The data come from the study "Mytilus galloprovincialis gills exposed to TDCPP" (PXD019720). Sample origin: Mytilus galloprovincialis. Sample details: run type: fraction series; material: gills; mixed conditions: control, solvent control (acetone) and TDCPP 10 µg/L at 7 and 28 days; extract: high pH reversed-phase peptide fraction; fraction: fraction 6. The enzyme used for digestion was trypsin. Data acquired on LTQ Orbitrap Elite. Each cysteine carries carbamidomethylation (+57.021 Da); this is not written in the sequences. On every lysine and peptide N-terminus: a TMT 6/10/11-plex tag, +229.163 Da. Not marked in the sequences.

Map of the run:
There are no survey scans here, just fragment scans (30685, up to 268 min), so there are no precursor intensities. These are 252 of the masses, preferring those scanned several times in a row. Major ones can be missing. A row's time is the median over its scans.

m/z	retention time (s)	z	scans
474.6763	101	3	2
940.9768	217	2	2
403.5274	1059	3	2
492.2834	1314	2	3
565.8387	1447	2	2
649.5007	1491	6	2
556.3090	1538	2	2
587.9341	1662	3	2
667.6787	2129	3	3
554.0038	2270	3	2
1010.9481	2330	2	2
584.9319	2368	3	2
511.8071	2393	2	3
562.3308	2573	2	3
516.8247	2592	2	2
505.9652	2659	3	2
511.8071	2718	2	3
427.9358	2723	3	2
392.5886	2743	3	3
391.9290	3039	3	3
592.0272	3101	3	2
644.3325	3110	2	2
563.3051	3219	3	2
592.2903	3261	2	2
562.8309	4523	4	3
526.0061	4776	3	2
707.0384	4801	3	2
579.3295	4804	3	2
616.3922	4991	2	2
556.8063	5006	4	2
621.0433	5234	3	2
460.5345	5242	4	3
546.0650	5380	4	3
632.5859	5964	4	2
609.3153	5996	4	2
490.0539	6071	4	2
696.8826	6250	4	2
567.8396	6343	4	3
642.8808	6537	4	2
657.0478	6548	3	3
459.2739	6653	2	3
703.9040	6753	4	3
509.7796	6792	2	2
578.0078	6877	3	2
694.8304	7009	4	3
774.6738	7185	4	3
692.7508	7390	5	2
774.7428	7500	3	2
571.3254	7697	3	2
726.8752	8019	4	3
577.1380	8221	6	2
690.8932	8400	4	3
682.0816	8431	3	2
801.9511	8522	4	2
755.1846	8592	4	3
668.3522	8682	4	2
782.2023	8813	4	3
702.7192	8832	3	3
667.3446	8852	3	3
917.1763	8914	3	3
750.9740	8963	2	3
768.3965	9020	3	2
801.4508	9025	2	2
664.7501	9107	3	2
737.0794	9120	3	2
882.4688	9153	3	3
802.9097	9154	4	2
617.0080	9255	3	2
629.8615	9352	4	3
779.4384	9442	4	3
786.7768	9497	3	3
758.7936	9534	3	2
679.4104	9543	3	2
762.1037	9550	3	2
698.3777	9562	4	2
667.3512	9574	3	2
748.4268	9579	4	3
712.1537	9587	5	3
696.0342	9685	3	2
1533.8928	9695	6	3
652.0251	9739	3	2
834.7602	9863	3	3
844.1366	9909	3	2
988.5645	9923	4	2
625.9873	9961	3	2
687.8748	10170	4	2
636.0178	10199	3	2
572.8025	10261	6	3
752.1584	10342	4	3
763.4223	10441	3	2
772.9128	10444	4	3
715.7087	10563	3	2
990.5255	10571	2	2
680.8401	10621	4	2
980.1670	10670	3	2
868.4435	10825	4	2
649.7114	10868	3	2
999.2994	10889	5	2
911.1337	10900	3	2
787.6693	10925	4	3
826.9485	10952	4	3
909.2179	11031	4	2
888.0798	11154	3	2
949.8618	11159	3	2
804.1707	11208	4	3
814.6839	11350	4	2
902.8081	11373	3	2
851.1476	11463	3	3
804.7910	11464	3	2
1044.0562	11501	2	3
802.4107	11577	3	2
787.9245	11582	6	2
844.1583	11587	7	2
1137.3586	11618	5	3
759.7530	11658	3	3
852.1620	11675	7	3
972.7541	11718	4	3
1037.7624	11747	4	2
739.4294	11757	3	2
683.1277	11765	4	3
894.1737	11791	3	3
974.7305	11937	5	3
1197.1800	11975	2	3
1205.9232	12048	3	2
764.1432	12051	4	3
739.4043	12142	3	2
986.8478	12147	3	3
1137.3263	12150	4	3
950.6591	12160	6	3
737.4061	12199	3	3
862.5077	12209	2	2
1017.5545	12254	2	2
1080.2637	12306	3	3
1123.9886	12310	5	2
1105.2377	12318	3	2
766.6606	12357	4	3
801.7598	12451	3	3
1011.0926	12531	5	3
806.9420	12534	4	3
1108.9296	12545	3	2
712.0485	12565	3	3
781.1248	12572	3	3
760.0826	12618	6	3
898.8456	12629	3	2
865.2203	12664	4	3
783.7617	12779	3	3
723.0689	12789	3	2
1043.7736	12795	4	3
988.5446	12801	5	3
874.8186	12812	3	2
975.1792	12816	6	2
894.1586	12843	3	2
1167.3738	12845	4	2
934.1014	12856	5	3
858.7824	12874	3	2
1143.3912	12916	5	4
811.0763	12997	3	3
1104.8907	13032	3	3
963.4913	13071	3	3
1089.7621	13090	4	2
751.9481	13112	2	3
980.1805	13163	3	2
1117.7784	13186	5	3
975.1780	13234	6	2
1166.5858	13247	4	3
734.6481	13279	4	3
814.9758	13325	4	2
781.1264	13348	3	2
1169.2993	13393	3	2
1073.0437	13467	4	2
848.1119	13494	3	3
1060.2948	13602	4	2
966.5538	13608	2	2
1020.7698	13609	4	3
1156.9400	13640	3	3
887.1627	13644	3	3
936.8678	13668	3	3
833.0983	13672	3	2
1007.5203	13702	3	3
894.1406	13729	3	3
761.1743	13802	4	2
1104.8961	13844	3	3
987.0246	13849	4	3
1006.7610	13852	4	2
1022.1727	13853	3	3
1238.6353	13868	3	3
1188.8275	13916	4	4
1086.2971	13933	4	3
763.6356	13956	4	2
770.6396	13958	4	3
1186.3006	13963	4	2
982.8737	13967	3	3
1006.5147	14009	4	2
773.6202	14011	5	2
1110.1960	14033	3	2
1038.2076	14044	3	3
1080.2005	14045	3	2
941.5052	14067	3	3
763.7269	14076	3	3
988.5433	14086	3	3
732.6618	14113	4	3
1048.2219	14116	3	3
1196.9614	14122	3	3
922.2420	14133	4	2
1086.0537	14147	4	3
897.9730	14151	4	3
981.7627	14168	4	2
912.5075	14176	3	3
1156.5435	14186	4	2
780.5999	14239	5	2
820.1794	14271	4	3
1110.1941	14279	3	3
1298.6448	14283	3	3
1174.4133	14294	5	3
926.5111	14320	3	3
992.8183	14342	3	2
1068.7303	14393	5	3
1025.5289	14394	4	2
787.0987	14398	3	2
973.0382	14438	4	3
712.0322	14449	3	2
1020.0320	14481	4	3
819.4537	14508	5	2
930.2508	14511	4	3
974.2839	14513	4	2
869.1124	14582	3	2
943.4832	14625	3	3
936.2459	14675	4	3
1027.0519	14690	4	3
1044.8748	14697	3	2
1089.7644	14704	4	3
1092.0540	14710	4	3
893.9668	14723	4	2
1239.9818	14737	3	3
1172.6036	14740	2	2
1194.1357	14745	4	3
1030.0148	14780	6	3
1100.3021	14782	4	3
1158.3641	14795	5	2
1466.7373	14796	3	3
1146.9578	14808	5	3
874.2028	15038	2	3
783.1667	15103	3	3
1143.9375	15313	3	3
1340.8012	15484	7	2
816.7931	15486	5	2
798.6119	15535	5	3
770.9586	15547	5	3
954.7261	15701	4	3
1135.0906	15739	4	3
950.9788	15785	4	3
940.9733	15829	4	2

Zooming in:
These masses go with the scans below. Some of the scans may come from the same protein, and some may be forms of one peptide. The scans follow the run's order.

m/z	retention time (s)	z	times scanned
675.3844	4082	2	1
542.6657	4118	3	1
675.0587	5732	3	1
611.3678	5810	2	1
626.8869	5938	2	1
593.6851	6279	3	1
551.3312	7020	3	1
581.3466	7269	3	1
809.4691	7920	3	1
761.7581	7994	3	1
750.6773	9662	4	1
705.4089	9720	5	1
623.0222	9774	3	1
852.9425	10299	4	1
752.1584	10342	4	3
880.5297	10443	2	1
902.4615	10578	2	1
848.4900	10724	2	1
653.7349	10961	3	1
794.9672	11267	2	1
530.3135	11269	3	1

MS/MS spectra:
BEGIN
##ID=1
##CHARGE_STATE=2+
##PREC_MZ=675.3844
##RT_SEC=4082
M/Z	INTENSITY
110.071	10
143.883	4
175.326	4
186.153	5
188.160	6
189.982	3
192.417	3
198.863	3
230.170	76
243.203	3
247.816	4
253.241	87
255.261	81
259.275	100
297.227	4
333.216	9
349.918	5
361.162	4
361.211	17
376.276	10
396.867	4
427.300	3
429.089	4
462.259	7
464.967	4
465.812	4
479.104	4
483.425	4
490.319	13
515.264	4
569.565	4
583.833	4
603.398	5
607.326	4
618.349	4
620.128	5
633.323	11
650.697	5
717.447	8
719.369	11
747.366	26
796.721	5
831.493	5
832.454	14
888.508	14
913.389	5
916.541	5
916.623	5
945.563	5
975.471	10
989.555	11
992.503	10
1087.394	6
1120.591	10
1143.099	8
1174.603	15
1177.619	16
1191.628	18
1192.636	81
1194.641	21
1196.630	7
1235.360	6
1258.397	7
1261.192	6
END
Fragment ions: 376.276 y1 +K, 490.319 y2 +N, 603.398 y3 +I, 717.447 y4 +N, 831.493 y5 +N, 888.508 y6 +G, 989.555 y7 +T, 361.211 b1 +M, 462.259 b2 +T, 633.323 b4 +GN, 747.366 b5 +N, 333.216 a1, 719.369 a5, 230.170 whole tag
Putative peptide: MTGNNINK 99%
From: Dynein heavy chain, axonemal (MGAL_10B063050, A0A8B6DPS1)

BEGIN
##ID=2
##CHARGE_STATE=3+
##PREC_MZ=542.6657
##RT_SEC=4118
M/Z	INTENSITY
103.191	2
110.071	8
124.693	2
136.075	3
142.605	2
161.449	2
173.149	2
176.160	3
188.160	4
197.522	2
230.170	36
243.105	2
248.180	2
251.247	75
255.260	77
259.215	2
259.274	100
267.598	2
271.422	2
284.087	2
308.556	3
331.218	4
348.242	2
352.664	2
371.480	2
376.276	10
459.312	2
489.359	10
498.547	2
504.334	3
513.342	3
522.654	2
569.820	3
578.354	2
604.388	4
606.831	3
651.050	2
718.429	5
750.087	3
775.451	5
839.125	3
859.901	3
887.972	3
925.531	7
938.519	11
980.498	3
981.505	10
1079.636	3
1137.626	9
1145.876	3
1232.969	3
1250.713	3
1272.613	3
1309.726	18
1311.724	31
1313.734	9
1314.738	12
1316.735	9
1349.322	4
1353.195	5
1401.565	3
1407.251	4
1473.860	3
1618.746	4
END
Fragment ions: 376.276 y1 +K, 489.359 y2 +L, 604.388 y3 +D, 718.429 y4 +N, 775.451 y5 +G, 938.519 y6 +Y, 331.218 b1 +T, 1137.626 b6, 1250.713 b7 +L, 136.075 immonium Y, 230.170 whole tag
Putative peptide: TKYGNDLK 90%
From: Dynein heavy chain, axonemal (MGAL_10B063050, A0A8B6DPS1)

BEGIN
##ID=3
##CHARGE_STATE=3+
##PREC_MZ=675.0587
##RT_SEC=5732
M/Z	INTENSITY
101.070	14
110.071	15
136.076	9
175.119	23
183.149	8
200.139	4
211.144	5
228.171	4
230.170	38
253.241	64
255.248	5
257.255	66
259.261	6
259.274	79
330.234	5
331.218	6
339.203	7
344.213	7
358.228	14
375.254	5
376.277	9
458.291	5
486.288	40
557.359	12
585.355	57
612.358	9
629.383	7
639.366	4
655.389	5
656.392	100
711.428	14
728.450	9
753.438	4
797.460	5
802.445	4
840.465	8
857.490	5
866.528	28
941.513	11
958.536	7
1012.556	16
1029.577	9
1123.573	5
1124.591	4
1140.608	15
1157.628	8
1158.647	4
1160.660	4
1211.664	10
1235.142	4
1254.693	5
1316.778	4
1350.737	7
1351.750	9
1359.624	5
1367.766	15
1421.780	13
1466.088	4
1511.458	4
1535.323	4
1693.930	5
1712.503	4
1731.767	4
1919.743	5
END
Fragment ions: 175.119 y1 +R, 331.218 y2 +R, 629.383 y5 +ANI, 728.450 y6 +V, 857.490 y7 +E, 958.536 y8 +T, 1029.577 y9 +A, 1157.628 y10 +Q, 1367.766 y12 +PL, 358.228 b1 +Q, 486.288 b2 +Q, 585.355 b3 +V, 656.392 b4 +A, 753.438 b5 +P, 866.528 b6 +L, 612.358 y5-NH3, 711.428 y6-NH3, 840.465 y7-NH3, 941.513 y8-NH3, 1012.556 y9-NH3, 1140.608 y10-NH3, 1350.737 y12-NH3, 1421.780 y13-NH3, 639.366 b4-NH3, 330.234 a1, 458.291 a2, 557.359 a3, 183.149 int(PL-CO), 211.144 int(PL), 339.203 int(PLQ), 101.070 immonium Q, 230.170 whole tag, 1351.750 y12-NH3 iso1
Putative peptide: QQVAPLQATEVANIRR 99%
From: Dynein heavy chain, axonemal (MGAL_10B063050, A0A8B6DPS1)

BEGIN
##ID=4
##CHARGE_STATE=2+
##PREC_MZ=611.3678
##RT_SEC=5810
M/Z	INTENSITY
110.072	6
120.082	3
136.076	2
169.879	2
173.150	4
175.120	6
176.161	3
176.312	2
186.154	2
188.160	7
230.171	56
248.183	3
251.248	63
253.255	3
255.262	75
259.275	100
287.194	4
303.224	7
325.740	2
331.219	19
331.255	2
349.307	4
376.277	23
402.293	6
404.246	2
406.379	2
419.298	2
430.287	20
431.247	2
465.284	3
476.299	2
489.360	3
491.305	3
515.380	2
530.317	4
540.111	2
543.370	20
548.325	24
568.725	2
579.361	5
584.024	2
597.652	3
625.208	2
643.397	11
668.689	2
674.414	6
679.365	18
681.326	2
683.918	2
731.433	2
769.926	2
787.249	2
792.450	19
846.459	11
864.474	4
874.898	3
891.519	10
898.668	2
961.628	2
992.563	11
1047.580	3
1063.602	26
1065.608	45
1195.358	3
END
Fragment ions: 376.277 y1 +K, 491.305 y2 +D, 548.325 y3 +G, 679.365 y4 +M, 792.450 y5 +L, 891.519 y6 +V, 331.219 b1 +T, 430.287 b2 +V, 543.370 b3 +L, 674.414 b4 +M, 731.433 b5 +G, 846.459 b6 +D, 530.317 y3-H2O, 303.224 a1, 402.293 a2, 515.380 a3, 230.171 whole tag
Putative peptide: TVLMGDK 99%
From: Dynein heavy chain, axonemal (MGAL_10B063050, A0A8B6DPS1)

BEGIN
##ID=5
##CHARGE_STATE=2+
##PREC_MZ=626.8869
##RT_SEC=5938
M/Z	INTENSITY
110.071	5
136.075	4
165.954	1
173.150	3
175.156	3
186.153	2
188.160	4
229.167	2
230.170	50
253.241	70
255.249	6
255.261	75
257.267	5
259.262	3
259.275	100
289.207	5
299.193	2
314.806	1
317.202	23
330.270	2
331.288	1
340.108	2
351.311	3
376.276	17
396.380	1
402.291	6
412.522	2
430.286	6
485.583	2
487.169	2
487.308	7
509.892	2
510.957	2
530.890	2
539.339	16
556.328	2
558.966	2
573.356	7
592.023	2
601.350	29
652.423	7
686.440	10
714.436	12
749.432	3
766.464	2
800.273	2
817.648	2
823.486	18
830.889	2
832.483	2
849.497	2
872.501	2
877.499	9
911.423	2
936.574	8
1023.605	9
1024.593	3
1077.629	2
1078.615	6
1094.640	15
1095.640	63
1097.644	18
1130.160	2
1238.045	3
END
Fragment ions: 376.276 y1 +K, 539.339 y2 +Y, 652.423 y3 +I, 766.464 y4 +N, 823.486 y5 +G, 936.574 y6 +I, 317.202 b1 +S, 430.286 b2 +I, 487.308 b3 +G, 601.350 b4 +N, 714.436 b5 +I, 877.499 b6 +Y, 749.432 y4-NH3, 289.207 a1, 402.291 a2, 573.356 a4, 686.440 a5, 136.075 immonium Y, 230.170 whole tag
Putative peptide: SIGNIYK 99%
From: Dynein heavy chain, axonemal (MGAL_10B063050, A0A8B6DPS1)

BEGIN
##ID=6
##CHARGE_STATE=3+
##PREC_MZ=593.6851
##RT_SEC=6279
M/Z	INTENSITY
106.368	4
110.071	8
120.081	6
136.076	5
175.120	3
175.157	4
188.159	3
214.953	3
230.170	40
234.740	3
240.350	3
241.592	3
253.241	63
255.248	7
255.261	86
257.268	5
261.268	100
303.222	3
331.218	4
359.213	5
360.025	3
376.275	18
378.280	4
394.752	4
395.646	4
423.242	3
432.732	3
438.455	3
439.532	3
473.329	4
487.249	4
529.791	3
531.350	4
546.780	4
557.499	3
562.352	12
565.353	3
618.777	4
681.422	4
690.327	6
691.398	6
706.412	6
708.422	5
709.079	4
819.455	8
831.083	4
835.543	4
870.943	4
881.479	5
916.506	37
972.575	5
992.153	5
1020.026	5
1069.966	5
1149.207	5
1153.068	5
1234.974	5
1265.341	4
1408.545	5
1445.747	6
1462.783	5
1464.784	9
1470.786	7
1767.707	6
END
Fragment ions: 376.275 y1 +K, 562.352 y2 +W, 691.398 y3 +E, 819.455 y4 +Q, 916.506 y5 +P, 359.213 b1 +E, 331.218 a1, 835.543 a3, 120.081 immonium F, 230.170 whole tag
Putative peptide: EKFPQEWK 99%
From: Dynein heavy chain, axonemal (MGAL_10B063050, A0A8B6DPS1)

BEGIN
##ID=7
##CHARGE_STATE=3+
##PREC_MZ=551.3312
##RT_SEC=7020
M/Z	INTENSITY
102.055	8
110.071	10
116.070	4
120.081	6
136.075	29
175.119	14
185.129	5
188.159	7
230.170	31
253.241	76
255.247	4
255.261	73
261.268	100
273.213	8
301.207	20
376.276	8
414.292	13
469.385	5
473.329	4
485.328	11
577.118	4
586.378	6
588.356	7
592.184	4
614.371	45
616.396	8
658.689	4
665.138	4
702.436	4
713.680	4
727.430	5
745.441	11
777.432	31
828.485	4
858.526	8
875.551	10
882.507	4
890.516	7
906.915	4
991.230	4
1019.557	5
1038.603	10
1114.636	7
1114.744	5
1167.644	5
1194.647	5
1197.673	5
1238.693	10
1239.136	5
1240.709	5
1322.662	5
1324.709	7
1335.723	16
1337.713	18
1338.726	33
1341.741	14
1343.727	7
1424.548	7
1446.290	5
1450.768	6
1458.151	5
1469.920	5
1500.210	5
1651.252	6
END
Fragment ions: 175.119 y1 +R, 875.551 y5, 1238.693 y8 +AEY, 301.207 b1 +A, 414.292 b2 +L, 485.328 b3 +A, 614.371 b4 +E, 777.432 b5 +Y, 890.516 b6 +L, 1019.557 b7 +E, 616.396 y3-NH3, 745.441 y4-NH3, 858.526 y5-NH3, 273.213 a1, 586.378 a4, 588.356 int(ETK), 102.055 immonium E, 136.075 immonium Y, 230.170 whole tag
Putative peptide: ALAEYLETKR 99%
From: Dynein heavy chain, axonemal (MGAL_10B063050, A0A8B6DPS1)

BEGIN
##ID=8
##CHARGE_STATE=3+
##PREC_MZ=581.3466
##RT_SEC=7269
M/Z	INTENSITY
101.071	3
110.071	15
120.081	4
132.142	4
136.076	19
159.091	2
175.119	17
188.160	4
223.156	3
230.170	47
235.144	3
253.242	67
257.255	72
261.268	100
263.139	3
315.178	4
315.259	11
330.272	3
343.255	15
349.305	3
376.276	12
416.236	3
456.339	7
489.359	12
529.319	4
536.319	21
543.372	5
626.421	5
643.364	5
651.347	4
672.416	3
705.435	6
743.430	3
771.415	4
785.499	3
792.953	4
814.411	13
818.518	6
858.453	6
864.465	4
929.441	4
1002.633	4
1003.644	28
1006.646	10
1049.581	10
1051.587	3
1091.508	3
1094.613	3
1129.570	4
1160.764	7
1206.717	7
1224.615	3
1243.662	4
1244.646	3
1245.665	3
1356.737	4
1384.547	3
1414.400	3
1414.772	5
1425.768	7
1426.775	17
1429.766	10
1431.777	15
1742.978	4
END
Fragment ions: 175.119 y1 +R, 536.319 y4 +VYV, 651.347 y5 +D, 814.411 y6 +Y, 929.441 y7 +D, 343.255 b1 +I, 456.339 b2 +I, 1206.717 b6, 315.259 a1, 136.076 immonium Y, 230.170 whole tag
Putative peptide: IIKDYDVYVR 99%
From: choline-phosphate cytidylyltransferase (MGAL_10B026446, A0A8B6HI88)

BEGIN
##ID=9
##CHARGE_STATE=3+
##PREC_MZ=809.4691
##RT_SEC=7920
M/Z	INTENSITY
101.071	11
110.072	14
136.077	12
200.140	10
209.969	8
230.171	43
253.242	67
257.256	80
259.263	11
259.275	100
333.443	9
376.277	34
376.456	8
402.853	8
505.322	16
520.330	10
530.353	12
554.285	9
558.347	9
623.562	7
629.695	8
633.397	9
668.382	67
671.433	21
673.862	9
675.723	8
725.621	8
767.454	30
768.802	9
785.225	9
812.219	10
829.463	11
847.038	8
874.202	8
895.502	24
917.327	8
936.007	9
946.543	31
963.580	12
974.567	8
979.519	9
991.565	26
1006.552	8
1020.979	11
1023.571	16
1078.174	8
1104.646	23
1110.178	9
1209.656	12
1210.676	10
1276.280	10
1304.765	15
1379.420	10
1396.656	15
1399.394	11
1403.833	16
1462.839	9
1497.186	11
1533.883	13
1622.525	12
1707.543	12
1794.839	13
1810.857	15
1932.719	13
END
Fragment ions: 376.277 y1 +K, 505.322 y2 +E, 668.382 y3 +Y, 767.454 y4 +V, 895.502 y5 +Q, 1023.571 y6 +Q, 1209.656 y8 +SV, 991.565 b5, 1104.646 b6 +I, 1304.765 b8 +LS, 1403.833 b9 +V, 1006.552 y6-NH3, 101.071 immonium Q, 136.077 immonium Y, 230.171 whole tag
Putative peptide: KMSGEILSVQQVYEK 99%
From: 60S ribosomal protein L18a (MGAL_10B061238, A0A8B6F3Z0)
Likely interfering peptide: TNIIPTIDGSK [z=2] - 520.330 y3, 558.347 b3, 671.433 b4, 946.543 y7

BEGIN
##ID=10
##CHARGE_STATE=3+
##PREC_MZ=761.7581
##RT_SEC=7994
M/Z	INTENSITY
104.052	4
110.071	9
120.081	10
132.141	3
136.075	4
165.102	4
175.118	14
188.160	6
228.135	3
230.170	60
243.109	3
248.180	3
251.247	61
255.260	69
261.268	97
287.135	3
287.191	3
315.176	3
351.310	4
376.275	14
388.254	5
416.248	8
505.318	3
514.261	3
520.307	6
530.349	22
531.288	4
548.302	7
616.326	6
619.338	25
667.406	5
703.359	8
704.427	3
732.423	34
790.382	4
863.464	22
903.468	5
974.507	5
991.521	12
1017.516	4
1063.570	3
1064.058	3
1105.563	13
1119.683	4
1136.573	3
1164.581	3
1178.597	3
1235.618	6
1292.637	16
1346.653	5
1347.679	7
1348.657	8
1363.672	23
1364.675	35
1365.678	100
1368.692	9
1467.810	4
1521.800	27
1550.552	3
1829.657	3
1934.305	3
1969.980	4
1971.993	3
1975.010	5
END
Fragment ions: 376.275 y1 +K, 505.318 y2 +E, 1119.683 y5 +KEQ, 1467.810 y8 +SNF, 416.248 b1 +W, 616.326 b3 +AE, 703.359 b4 +S, 903.468 b6 +IS, 1017.516 b7 +N, 1164.581 b8 +F, 388.254 a1, 120.081 immonium F, 230.170 whole tag
Putative peptide: WAESISNFKEQEK 90%
From: a variant or close relative of Dynein heavy chain, axonemal (MGAL_10B063050, A0A8B6DPS1)

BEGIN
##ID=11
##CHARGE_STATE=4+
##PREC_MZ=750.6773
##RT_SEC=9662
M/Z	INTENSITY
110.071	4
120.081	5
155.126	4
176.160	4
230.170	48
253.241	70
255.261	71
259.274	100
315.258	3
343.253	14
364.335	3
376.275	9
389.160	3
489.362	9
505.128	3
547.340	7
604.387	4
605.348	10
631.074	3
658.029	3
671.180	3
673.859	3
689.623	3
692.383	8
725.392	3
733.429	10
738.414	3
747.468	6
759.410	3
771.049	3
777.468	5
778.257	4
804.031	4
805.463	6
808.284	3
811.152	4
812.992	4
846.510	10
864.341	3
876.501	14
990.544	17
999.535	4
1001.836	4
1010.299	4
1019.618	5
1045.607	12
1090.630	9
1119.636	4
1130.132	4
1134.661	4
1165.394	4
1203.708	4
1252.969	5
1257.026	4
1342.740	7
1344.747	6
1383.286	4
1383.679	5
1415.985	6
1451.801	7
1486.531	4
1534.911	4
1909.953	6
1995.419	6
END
Fragment ions: 376.275 y1 +K, 547.340 y3 +GN, 1019.618 y5 +DK, 343.253 b1 +L, 605.348 b3 +FD, 692.383 b4 +S, 805.463 b5 +L, 876.501 b6 +A, 990.544 b7 +N, 315.258 a1, 777.468 a5, 120.081 immonium F, 230.170 whole tag
Putative peptide: LFDSLANLKFEEDDKGNK 99%
From: Dynein heavy chain, axonemal (MGAL_10B063050, A0A8B6DPS1)

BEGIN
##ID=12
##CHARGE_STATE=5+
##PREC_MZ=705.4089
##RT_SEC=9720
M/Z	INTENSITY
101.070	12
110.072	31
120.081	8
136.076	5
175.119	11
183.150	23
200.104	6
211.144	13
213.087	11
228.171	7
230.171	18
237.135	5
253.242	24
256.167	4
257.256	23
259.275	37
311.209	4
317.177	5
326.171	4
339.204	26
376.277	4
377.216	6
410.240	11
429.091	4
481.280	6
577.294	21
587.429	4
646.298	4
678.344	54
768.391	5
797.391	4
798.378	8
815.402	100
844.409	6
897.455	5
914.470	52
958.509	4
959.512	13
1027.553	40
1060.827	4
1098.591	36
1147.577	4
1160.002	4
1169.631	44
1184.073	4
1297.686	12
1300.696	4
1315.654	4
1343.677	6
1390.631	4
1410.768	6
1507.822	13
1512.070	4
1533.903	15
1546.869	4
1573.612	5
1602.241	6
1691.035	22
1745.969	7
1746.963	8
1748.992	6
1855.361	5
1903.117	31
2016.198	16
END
Fragment ions: 175.119 y1 +R, 377.216 y3 +TT, 577.294 y5 +AE, 678.344 y6 +T, 815.402 y7 +H, 914.470 y8 +V, 1027.553 y9 +L, 1098.591 y10 +A, 1169.631 y11 +A, 1297.686 y12 +Q, 1410.768 y13 +L, 1507.822 y14 +P, 587.429 b1 +K, 1691.035 b8, 1903.117 b10 +PD, 2016.198 b11 +I, 797.391 y7-H2O, 798.378 y7-NH3, 183.150 int(IP-CO), 200.104 int(QA), 211.144 int(IP), 213.087 int(DP), 237.135 int(VH), 256.167 int(AAL), 326.171 int(LDP), 339.204 int(PLQ), 410.240 int(PLQA), 481.280 int(PLQAA), 101.070 immonium Q, 110.072 immonium H, 120.081 immonium F, 230.171 whole tag
Putative peptide: KIEKFELDPDIPLQAALVHTAETTR 99%
From: a variant or close relative of Dynein heavy chain, axonemal (MGAL_10B063050, A0A8B6DPS1)

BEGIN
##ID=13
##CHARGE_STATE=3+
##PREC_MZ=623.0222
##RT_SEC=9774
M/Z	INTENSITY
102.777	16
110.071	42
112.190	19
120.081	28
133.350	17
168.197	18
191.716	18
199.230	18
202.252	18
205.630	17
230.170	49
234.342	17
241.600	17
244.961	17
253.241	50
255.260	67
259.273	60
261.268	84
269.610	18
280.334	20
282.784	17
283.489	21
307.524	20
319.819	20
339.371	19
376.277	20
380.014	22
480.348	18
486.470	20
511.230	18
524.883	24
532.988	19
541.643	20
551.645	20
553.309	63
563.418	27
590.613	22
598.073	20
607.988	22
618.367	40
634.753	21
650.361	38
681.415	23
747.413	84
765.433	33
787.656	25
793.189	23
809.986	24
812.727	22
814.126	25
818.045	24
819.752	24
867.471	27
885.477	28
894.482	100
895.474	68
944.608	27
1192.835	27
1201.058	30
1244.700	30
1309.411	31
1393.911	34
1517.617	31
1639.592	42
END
Fragment ions: 553.309 y5, 650.361 y6 +P, 747.413 y7 +P, 618.367 b4, 765.433 b5 +F, 894.482 b6 +E, 120.081 immonium F, 230.170 whole tag
Putative peptide: SITSFEILPPPPPSR 90%
From: Glutamate synthase (NADPH/NADH) (MGAL_10B036620, A0A8B6CAD4)

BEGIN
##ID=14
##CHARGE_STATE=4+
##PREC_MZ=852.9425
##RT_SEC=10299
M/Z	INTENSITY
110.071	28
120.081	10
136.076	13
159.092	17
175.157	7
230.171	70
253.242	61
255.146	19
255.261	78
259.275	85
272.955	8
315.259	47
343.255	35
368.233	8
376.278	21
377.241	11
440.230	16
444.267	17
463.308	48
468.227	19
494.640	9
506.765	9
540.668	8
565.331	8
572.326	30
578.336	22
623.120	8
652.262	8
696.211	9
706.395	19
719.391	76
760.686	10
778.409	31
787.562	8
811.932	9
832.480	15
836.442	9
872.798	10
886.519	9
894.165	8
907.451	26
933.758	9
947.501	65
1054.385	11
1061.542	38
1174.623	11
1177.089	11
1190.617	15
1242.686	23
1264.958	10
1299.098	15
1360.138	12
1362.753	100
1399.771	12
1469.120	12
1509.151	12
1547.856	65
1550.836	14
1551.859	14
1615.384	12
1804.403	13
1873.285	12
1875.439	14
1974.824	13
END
Fragment ions: 376.278 y1 +K, 778.409 y4 +NCQ, 907.451 y5 +E, 444.267 b2 +VD, 572.326 b3 +Q, 719.391 b4 +F, 832.480 b5 +L, 947.501 b6 +D, 1061.542 b7 +N, 1174.623 b8 +L, 1550.836 b11 +VNY, 110.071 immonium H, 120.081 immonium F, 136.076 immonium Y, 230.171 whole tag
Putative peptide: VDQFLDNLVNYDKDNIHENCQK 99%
From: Dynein heavy chain, axonemal (MGAL_10B063050, A0A8B6DPS1)

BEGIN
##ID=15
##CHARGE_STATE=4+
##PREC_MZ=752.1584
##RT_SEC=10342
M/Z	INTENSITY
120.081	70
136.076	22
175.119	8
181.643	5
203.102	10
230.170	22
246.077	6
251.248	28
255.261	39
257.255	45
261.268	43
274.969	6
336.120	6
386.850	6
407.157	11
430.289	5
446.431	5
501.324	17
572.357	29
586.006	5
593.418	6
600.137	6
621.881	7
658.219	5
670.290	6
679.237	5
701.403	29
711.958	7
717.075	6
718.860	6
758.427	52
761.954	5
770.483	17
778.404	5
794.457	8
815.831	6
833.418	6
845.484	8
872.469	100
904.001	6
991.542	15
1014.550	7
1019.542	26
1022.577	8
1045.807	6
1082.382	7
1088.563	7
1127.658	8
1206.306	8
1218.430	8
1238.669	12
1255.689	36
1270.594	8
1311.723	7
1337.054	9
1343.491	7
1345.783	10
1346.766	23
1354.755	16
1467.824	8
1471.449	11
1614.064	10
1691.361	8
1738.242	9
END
Fragment ions: 175.119 y1 +R, 770.483 y4 +HTK, 1255.689 y8, 1354.755 y9 +V, 1467.824 y10 +L, 430.289 b2 +LS, 501.324 b3 +A, 572.357 b4 +A, 701.403 b5 +E, 758.427 b6 +G, 872.469 b7 +N, 1019.542 b8 +F, 1238.669 y8-NH3, 991.542 a8, 336.120 int(GDY), 407.157 int(GDYA), 120.081 immonium F, 136.076 immonium Y, 230.170 whole tag
Putative peptide: LSAAEGNFLGDYALVENLEHTKR 99%
From: Dynein heavy chain, axonemal (MGAL_10B063050, A0A8B6DPS1)

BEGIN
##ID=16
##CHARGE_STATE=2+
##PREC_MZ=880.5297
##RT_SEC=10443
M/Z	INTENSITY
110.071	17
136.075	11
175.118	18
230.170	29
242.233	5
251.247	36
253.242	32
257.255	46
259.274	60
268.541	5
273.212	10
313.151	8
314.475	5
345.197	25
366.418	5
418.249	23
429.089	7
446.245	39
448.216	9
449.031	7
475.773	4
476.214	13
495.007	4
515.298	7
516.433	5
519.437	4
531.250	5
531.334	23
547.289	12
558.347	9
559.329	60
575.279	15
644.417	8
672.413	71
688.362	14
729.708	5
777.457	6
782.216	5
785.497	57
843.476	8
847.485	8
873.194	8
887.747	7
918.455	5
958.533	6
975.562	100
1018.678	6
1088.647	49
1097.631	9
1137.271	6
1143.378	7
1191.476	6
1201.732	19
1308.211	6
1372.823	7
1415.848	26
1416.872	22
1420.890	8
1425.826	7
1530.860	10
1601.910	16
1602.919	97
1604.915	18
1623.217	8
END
Fragment ions: 175.118 y1 +R, 777.457 y7, 975.562 y9 +PT, 1088.647 y10 +I, 1201.732 y11 +I, 345.197 b1 +D, 446.245 b2 +T, 559.329 b3 +I, 672.413 b4 +I, 785.497 b5 +I, 1097.631 b9, 958.533 y9-NH3, 418.249 a2, 531.334 a3, 644.417 a4, 313.151 int(PTGG), 476.214 int(PTGGY), 575.279 int(PTGGYV), 136.075 immonium Y, 230.170 whole tag
Putative peptide: DTIIIPTGGYVIIR 75%; else DTIILPTGGYVIIR 25%
From: Hint domain-containing protein (MGAL_10B072458, A0A8B6HLF2)

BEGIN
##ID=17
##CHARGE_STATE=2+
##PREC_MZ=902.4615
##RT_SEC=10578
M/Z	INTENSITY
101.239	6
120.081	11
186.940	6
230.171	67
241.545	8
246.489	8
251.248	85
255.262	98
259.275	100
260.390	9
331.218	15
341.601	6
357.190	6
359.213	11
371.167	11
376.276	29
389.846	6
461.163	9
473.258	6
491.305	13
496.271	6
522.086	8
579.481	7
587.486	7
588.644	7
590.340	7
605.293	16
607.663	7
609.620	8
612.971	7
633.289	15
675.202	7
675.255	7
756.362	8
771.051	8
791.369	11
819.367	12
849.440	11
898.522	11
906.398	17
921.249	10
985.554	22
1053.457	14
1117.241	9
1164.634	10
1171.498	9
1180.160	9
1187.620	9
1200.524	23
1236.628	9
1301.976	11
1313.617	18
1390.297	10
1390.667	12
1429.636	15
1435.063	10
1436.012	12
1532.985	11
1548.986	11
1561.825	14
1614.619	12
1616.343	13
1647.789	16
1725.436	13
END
Fragment ions: 376.276 y1 +K, 491.305 y2 +D, 898.522 y5 +FFI, 985.554 y6 +S, 359.213 b1 +E, 473.258 b2 +N, 633.289 b3 +C, 819.367 b4 +W, 906.398 b5 +S, 1053.457 b6 +F, 1200.524 b7 +F, 1313.617 b8 +I, 331.218 a1, 605.293 a3, 791.369 a4, 461.163 int(NCW), 120.081 immonium F, 230.171 whole tag
Putative peptide: ENCWSFFIDK 99%
From: Dynein heavy chain, axonemal (MGAL_10B063050, A0A8B6DPS1)

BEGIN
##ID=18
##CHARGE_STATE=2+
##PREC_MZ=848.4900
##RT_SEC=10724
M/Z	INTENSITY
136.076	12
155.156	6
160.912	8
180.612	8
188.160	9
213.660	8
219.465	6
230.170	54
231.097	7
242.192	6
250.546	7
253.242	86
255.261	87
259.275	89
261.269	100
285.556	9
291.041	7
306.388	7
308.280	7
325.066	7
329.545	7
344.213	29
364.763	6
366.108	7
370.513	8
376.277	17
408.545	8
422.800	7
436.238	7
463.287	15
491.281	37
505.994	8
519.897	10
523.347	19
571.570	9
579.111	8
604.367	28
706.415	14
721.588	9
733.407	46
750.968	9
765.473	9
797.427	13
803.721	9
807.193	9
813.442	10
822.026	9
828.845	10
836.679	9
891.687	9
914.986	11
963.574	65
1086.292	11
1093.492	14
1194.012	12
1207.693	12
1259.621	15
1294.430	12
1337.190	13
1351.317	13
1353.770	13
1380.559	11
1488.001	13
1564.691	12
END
Fragment ions: 376.277 y1 +K, 523.347 y2 +F, 765.473 y4 +EL, 963.574 y6 +PT, 344.213 b1 +N, 491.281 b2 +F, 604.367 b3 +L, 733.407 b4 +E, 813.442 b5-NH3, 463.287 a2, 230.170 whole tag
Putative peptide: NFLEPTELFK 99%
From: Dynein heavy chain, axonemal (MGAL_10B063050, A0A8B6DPS1)

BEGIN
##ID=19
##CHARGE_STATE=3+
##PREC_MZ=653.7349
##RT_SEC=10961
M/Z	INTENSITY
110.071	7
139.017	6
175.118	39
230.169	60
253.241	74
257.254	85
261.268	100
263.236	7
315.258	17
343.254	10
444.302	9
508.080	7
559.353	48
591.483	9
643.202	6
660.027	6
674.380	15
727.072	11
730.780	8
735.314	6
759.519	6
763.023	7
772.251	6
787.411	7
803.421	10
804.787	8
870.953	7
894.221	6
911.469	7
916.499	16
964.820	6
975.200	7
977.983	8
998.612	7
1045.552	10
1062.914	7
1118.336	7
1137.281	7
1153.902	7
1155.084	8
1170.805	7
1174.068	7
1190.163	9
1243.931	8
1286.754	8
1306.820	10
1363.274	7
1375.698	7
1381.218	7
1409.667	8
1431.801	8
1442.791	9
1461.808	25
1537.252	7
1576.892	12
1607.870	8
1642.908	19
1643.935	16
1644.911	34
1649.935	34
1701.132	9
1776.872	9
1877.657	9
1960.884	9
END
Fragment ions: 175.118 y1 +R, 559.353 y5, 674.380 y6 +D, 803.421 y7 +E, 916.499 y8 +L, 1045.552 y9 +E, 343.254 b1 +I, 444.302 b2 +T, 315.258 a1, 230.169 whole tag
Putative peptide: ITLKELEDSLLAR 50%; else ITIKELEDSLLAR 50%
From: Dynein heavy chain, axonemal (MGAL_10B063050, A0A8B6DPS1)

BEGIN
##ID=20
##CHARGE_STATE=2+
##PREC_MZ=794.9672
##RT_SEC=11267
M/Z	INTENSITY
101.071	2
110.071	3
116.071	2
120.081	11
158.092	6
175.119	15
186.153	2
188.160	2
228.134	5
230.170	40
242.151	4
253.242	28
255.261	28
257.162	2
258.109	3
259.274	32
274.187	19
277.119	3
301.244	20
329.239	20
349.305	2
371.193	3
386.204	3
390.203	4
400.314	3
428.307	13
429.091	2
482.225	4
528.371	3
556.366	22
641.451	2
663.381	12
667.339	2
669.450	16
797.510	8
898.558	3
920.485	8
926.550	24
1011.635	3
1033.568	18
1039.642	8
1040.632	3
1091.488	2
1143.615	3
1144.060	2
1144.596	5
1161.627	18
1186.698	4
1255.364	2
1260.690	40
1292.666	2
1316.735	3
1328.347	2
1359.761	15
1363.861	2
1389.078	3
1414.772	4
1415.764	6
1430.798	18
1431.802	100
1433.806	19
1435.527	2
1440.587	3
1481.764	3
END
Fragment ions: 175.119 y1 +R, 274.187 y2 +V, 663.381 y5 +LFE, 920.485 y7 +QE, 1033.568 y8 +L, 1161.627 y9 +Q, 1260.690 y10 +V, 329.239 b1 +V, 428.307 b2 +V, 556.366 b3 +Q, 669.450 b4 +L, 797.510 b5 +Q, 926.550 b6 +E, 1039.642 b7 +L, 1186.698 b8 +F, 158.092 y1-NH3, 257.162 y2-NH3, 386.204 y3-NH3, 1143.615 y9-H2O, 1144.596 y9-NH3, 301.244 a1, 400.314 a2, 528.371 a3, 641.451 a4, 898.558 a6, 1011.635 a7, 228.134 int(VQ), 242.151 int(QL), 258.109 int(QE), 277.119 int(FE), 371.193 int(LQE), 390.203 int(ELF), 101.071 immonium Q, 120.081 immonium F, 230.170 whole tag
Putative peptide: VVQLQELFEVR 99%
From: Dynein heavy chain, axonemal (MGAL_10B063050, A0A8B6DPS1)

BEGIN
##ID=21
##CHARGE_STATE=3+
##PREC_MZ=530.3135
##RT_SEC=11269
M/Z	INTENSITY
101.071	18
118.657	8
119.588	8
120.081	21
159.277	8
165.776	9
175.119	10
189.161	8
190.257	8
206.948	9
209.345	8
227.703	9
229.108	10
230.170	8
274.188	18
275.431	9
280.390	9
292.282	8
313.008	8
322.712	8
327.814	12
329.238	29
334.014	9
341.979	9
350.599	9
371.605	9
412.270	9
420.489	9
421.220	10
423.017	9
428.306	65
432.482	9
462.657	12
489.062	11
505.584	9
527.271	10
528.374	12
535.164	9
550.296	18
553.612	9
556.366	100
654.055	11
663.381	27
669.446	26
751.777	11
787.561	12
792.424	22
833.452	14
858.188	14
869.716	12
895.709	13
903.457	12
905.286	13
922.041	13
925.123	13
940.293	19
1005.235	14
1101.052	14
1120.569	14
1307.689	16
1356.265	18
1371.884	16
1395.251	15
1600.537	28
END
Same neutral mass as scan 20, at another charge and at about the same time. Recurring here: that scan's b1, b2, b3, b4, y1, y2 and y5.
Fragment ions: 175.119 y1 +R, 274.188 y2 +V, 550.296 y4 +FE, 663.381 y5 +L, 792.424 y6 +E, 329.238 b1 +V, 428.306 b2 +V, 556.366 b3 +Q, 669.446 b4 +L, 903.457 y7-NH3, 528.374 a3, 101.071 immonium Q, 120.081 immonium F, 230.170 whole tag
Putative peptide: VVQLQELFEVR 99%
From: Dynein heavy chain, axonemal (MGAL_10B063050, A0A8B6DPS1)

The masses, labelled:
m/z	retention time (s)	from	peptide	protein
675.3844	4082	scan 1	MTGNNINK	Dynein heavy chain, axonemal (A0A8B6DPS1)
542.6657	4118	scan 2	TKYGNDLK	Dynein heavy chain, axonemal (A0A8B6DPS1)
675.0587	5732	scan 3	QQVAPLQATEVANIRR	Dynein heavy chain, axonemal (A0A8B6DPS1)
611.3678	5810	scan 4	TVLMGDK	Dynein heavy chain, axonemal (A0A8B6DPS1)
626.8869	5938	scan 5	SIGNIYK	Dynein heavy chain, axonemal (A0A8B6DPS1)
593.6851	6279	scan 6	EKFPQEWK	Dynein heavy chain, axonemal (A0A8B6DPS1)
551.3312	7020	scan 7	ALAEYLETKR	Dynein heavy chain, axonemal (A0A8B6DPS1)
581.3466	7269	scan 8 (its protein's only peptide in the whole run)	IIKDYDVYVR	choline-phosphate cytidylyltransferase (A0A8B6HI88) (rests on one peptide)
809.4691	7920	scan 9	KMSGEILSVQQVYEK	60S ribosomal protein L18a (A0A8B6F3Z0)
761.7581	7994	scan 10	WAESISNFKEQEK	a variant or close relative of Dynein heavy chain, axonemal (A0A8B6DPS1)
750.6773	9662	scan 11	LFDSLANLKFEEDDKGNK	Dynein heavy chain, axonemal (A0A8B6DPS1)
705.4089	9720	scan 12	KIEKFELDPDIPLQAALVHTAETTR	a variant or close relative of Dynein heavy chain, axonemal (A0A8B6DPS1)
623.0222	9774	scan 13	SITSFEILPPPPPSR	Glutamate synthase (NADPH/NADH) (A0A8B6CAD4)
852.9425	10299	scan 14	VDQFLDNLVNYDKDNIHENCQK	Dynein heavy chain, axonemal (A0A8B6DPS1)
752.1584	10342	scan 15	LSAAEGNFLGDYALVENLEHTKR	Dynein heavy chain, axonemal (A0A8B6DPS1)
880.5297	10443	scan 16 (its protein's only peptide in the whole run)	DTIIIPTGGYVIIR (I or L uncertain)	Hint domain-containing protein (A0A8B6HLF2) (rests on one peptide)
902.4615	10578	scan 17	ENCWSFFIDK	Dynein heavy chain, axonemal (A0A8B6DPS1)
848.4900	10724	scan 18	NFLEPTELFK	Dynein heavy chain, axonemal (A0A8B6DPS1)
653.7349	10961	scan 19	ITLKELEDSLLAR (I or L uncertain)	Dynein heavy chain, axonemal (A0A8B6DPS1)
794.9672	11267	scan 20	VVQLQELFEVR	Dynein heavy chain, axonemal (A0A8B6DPS1)
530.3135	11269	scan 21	VVQLQELFEVR	Dynein heavy chain, axonemal (A0A8B6DPS1)

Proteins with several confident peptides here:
- Scans 1, 2, 3, 4, 5, 6, 7, 10, 11, 12, 14, 15, 17, 18, 19, 20 and 21: 16 peptides of Dynein heavy chain, axonemal (MGAL_10B063050, A0A8B6DPS1) or of its close relatives.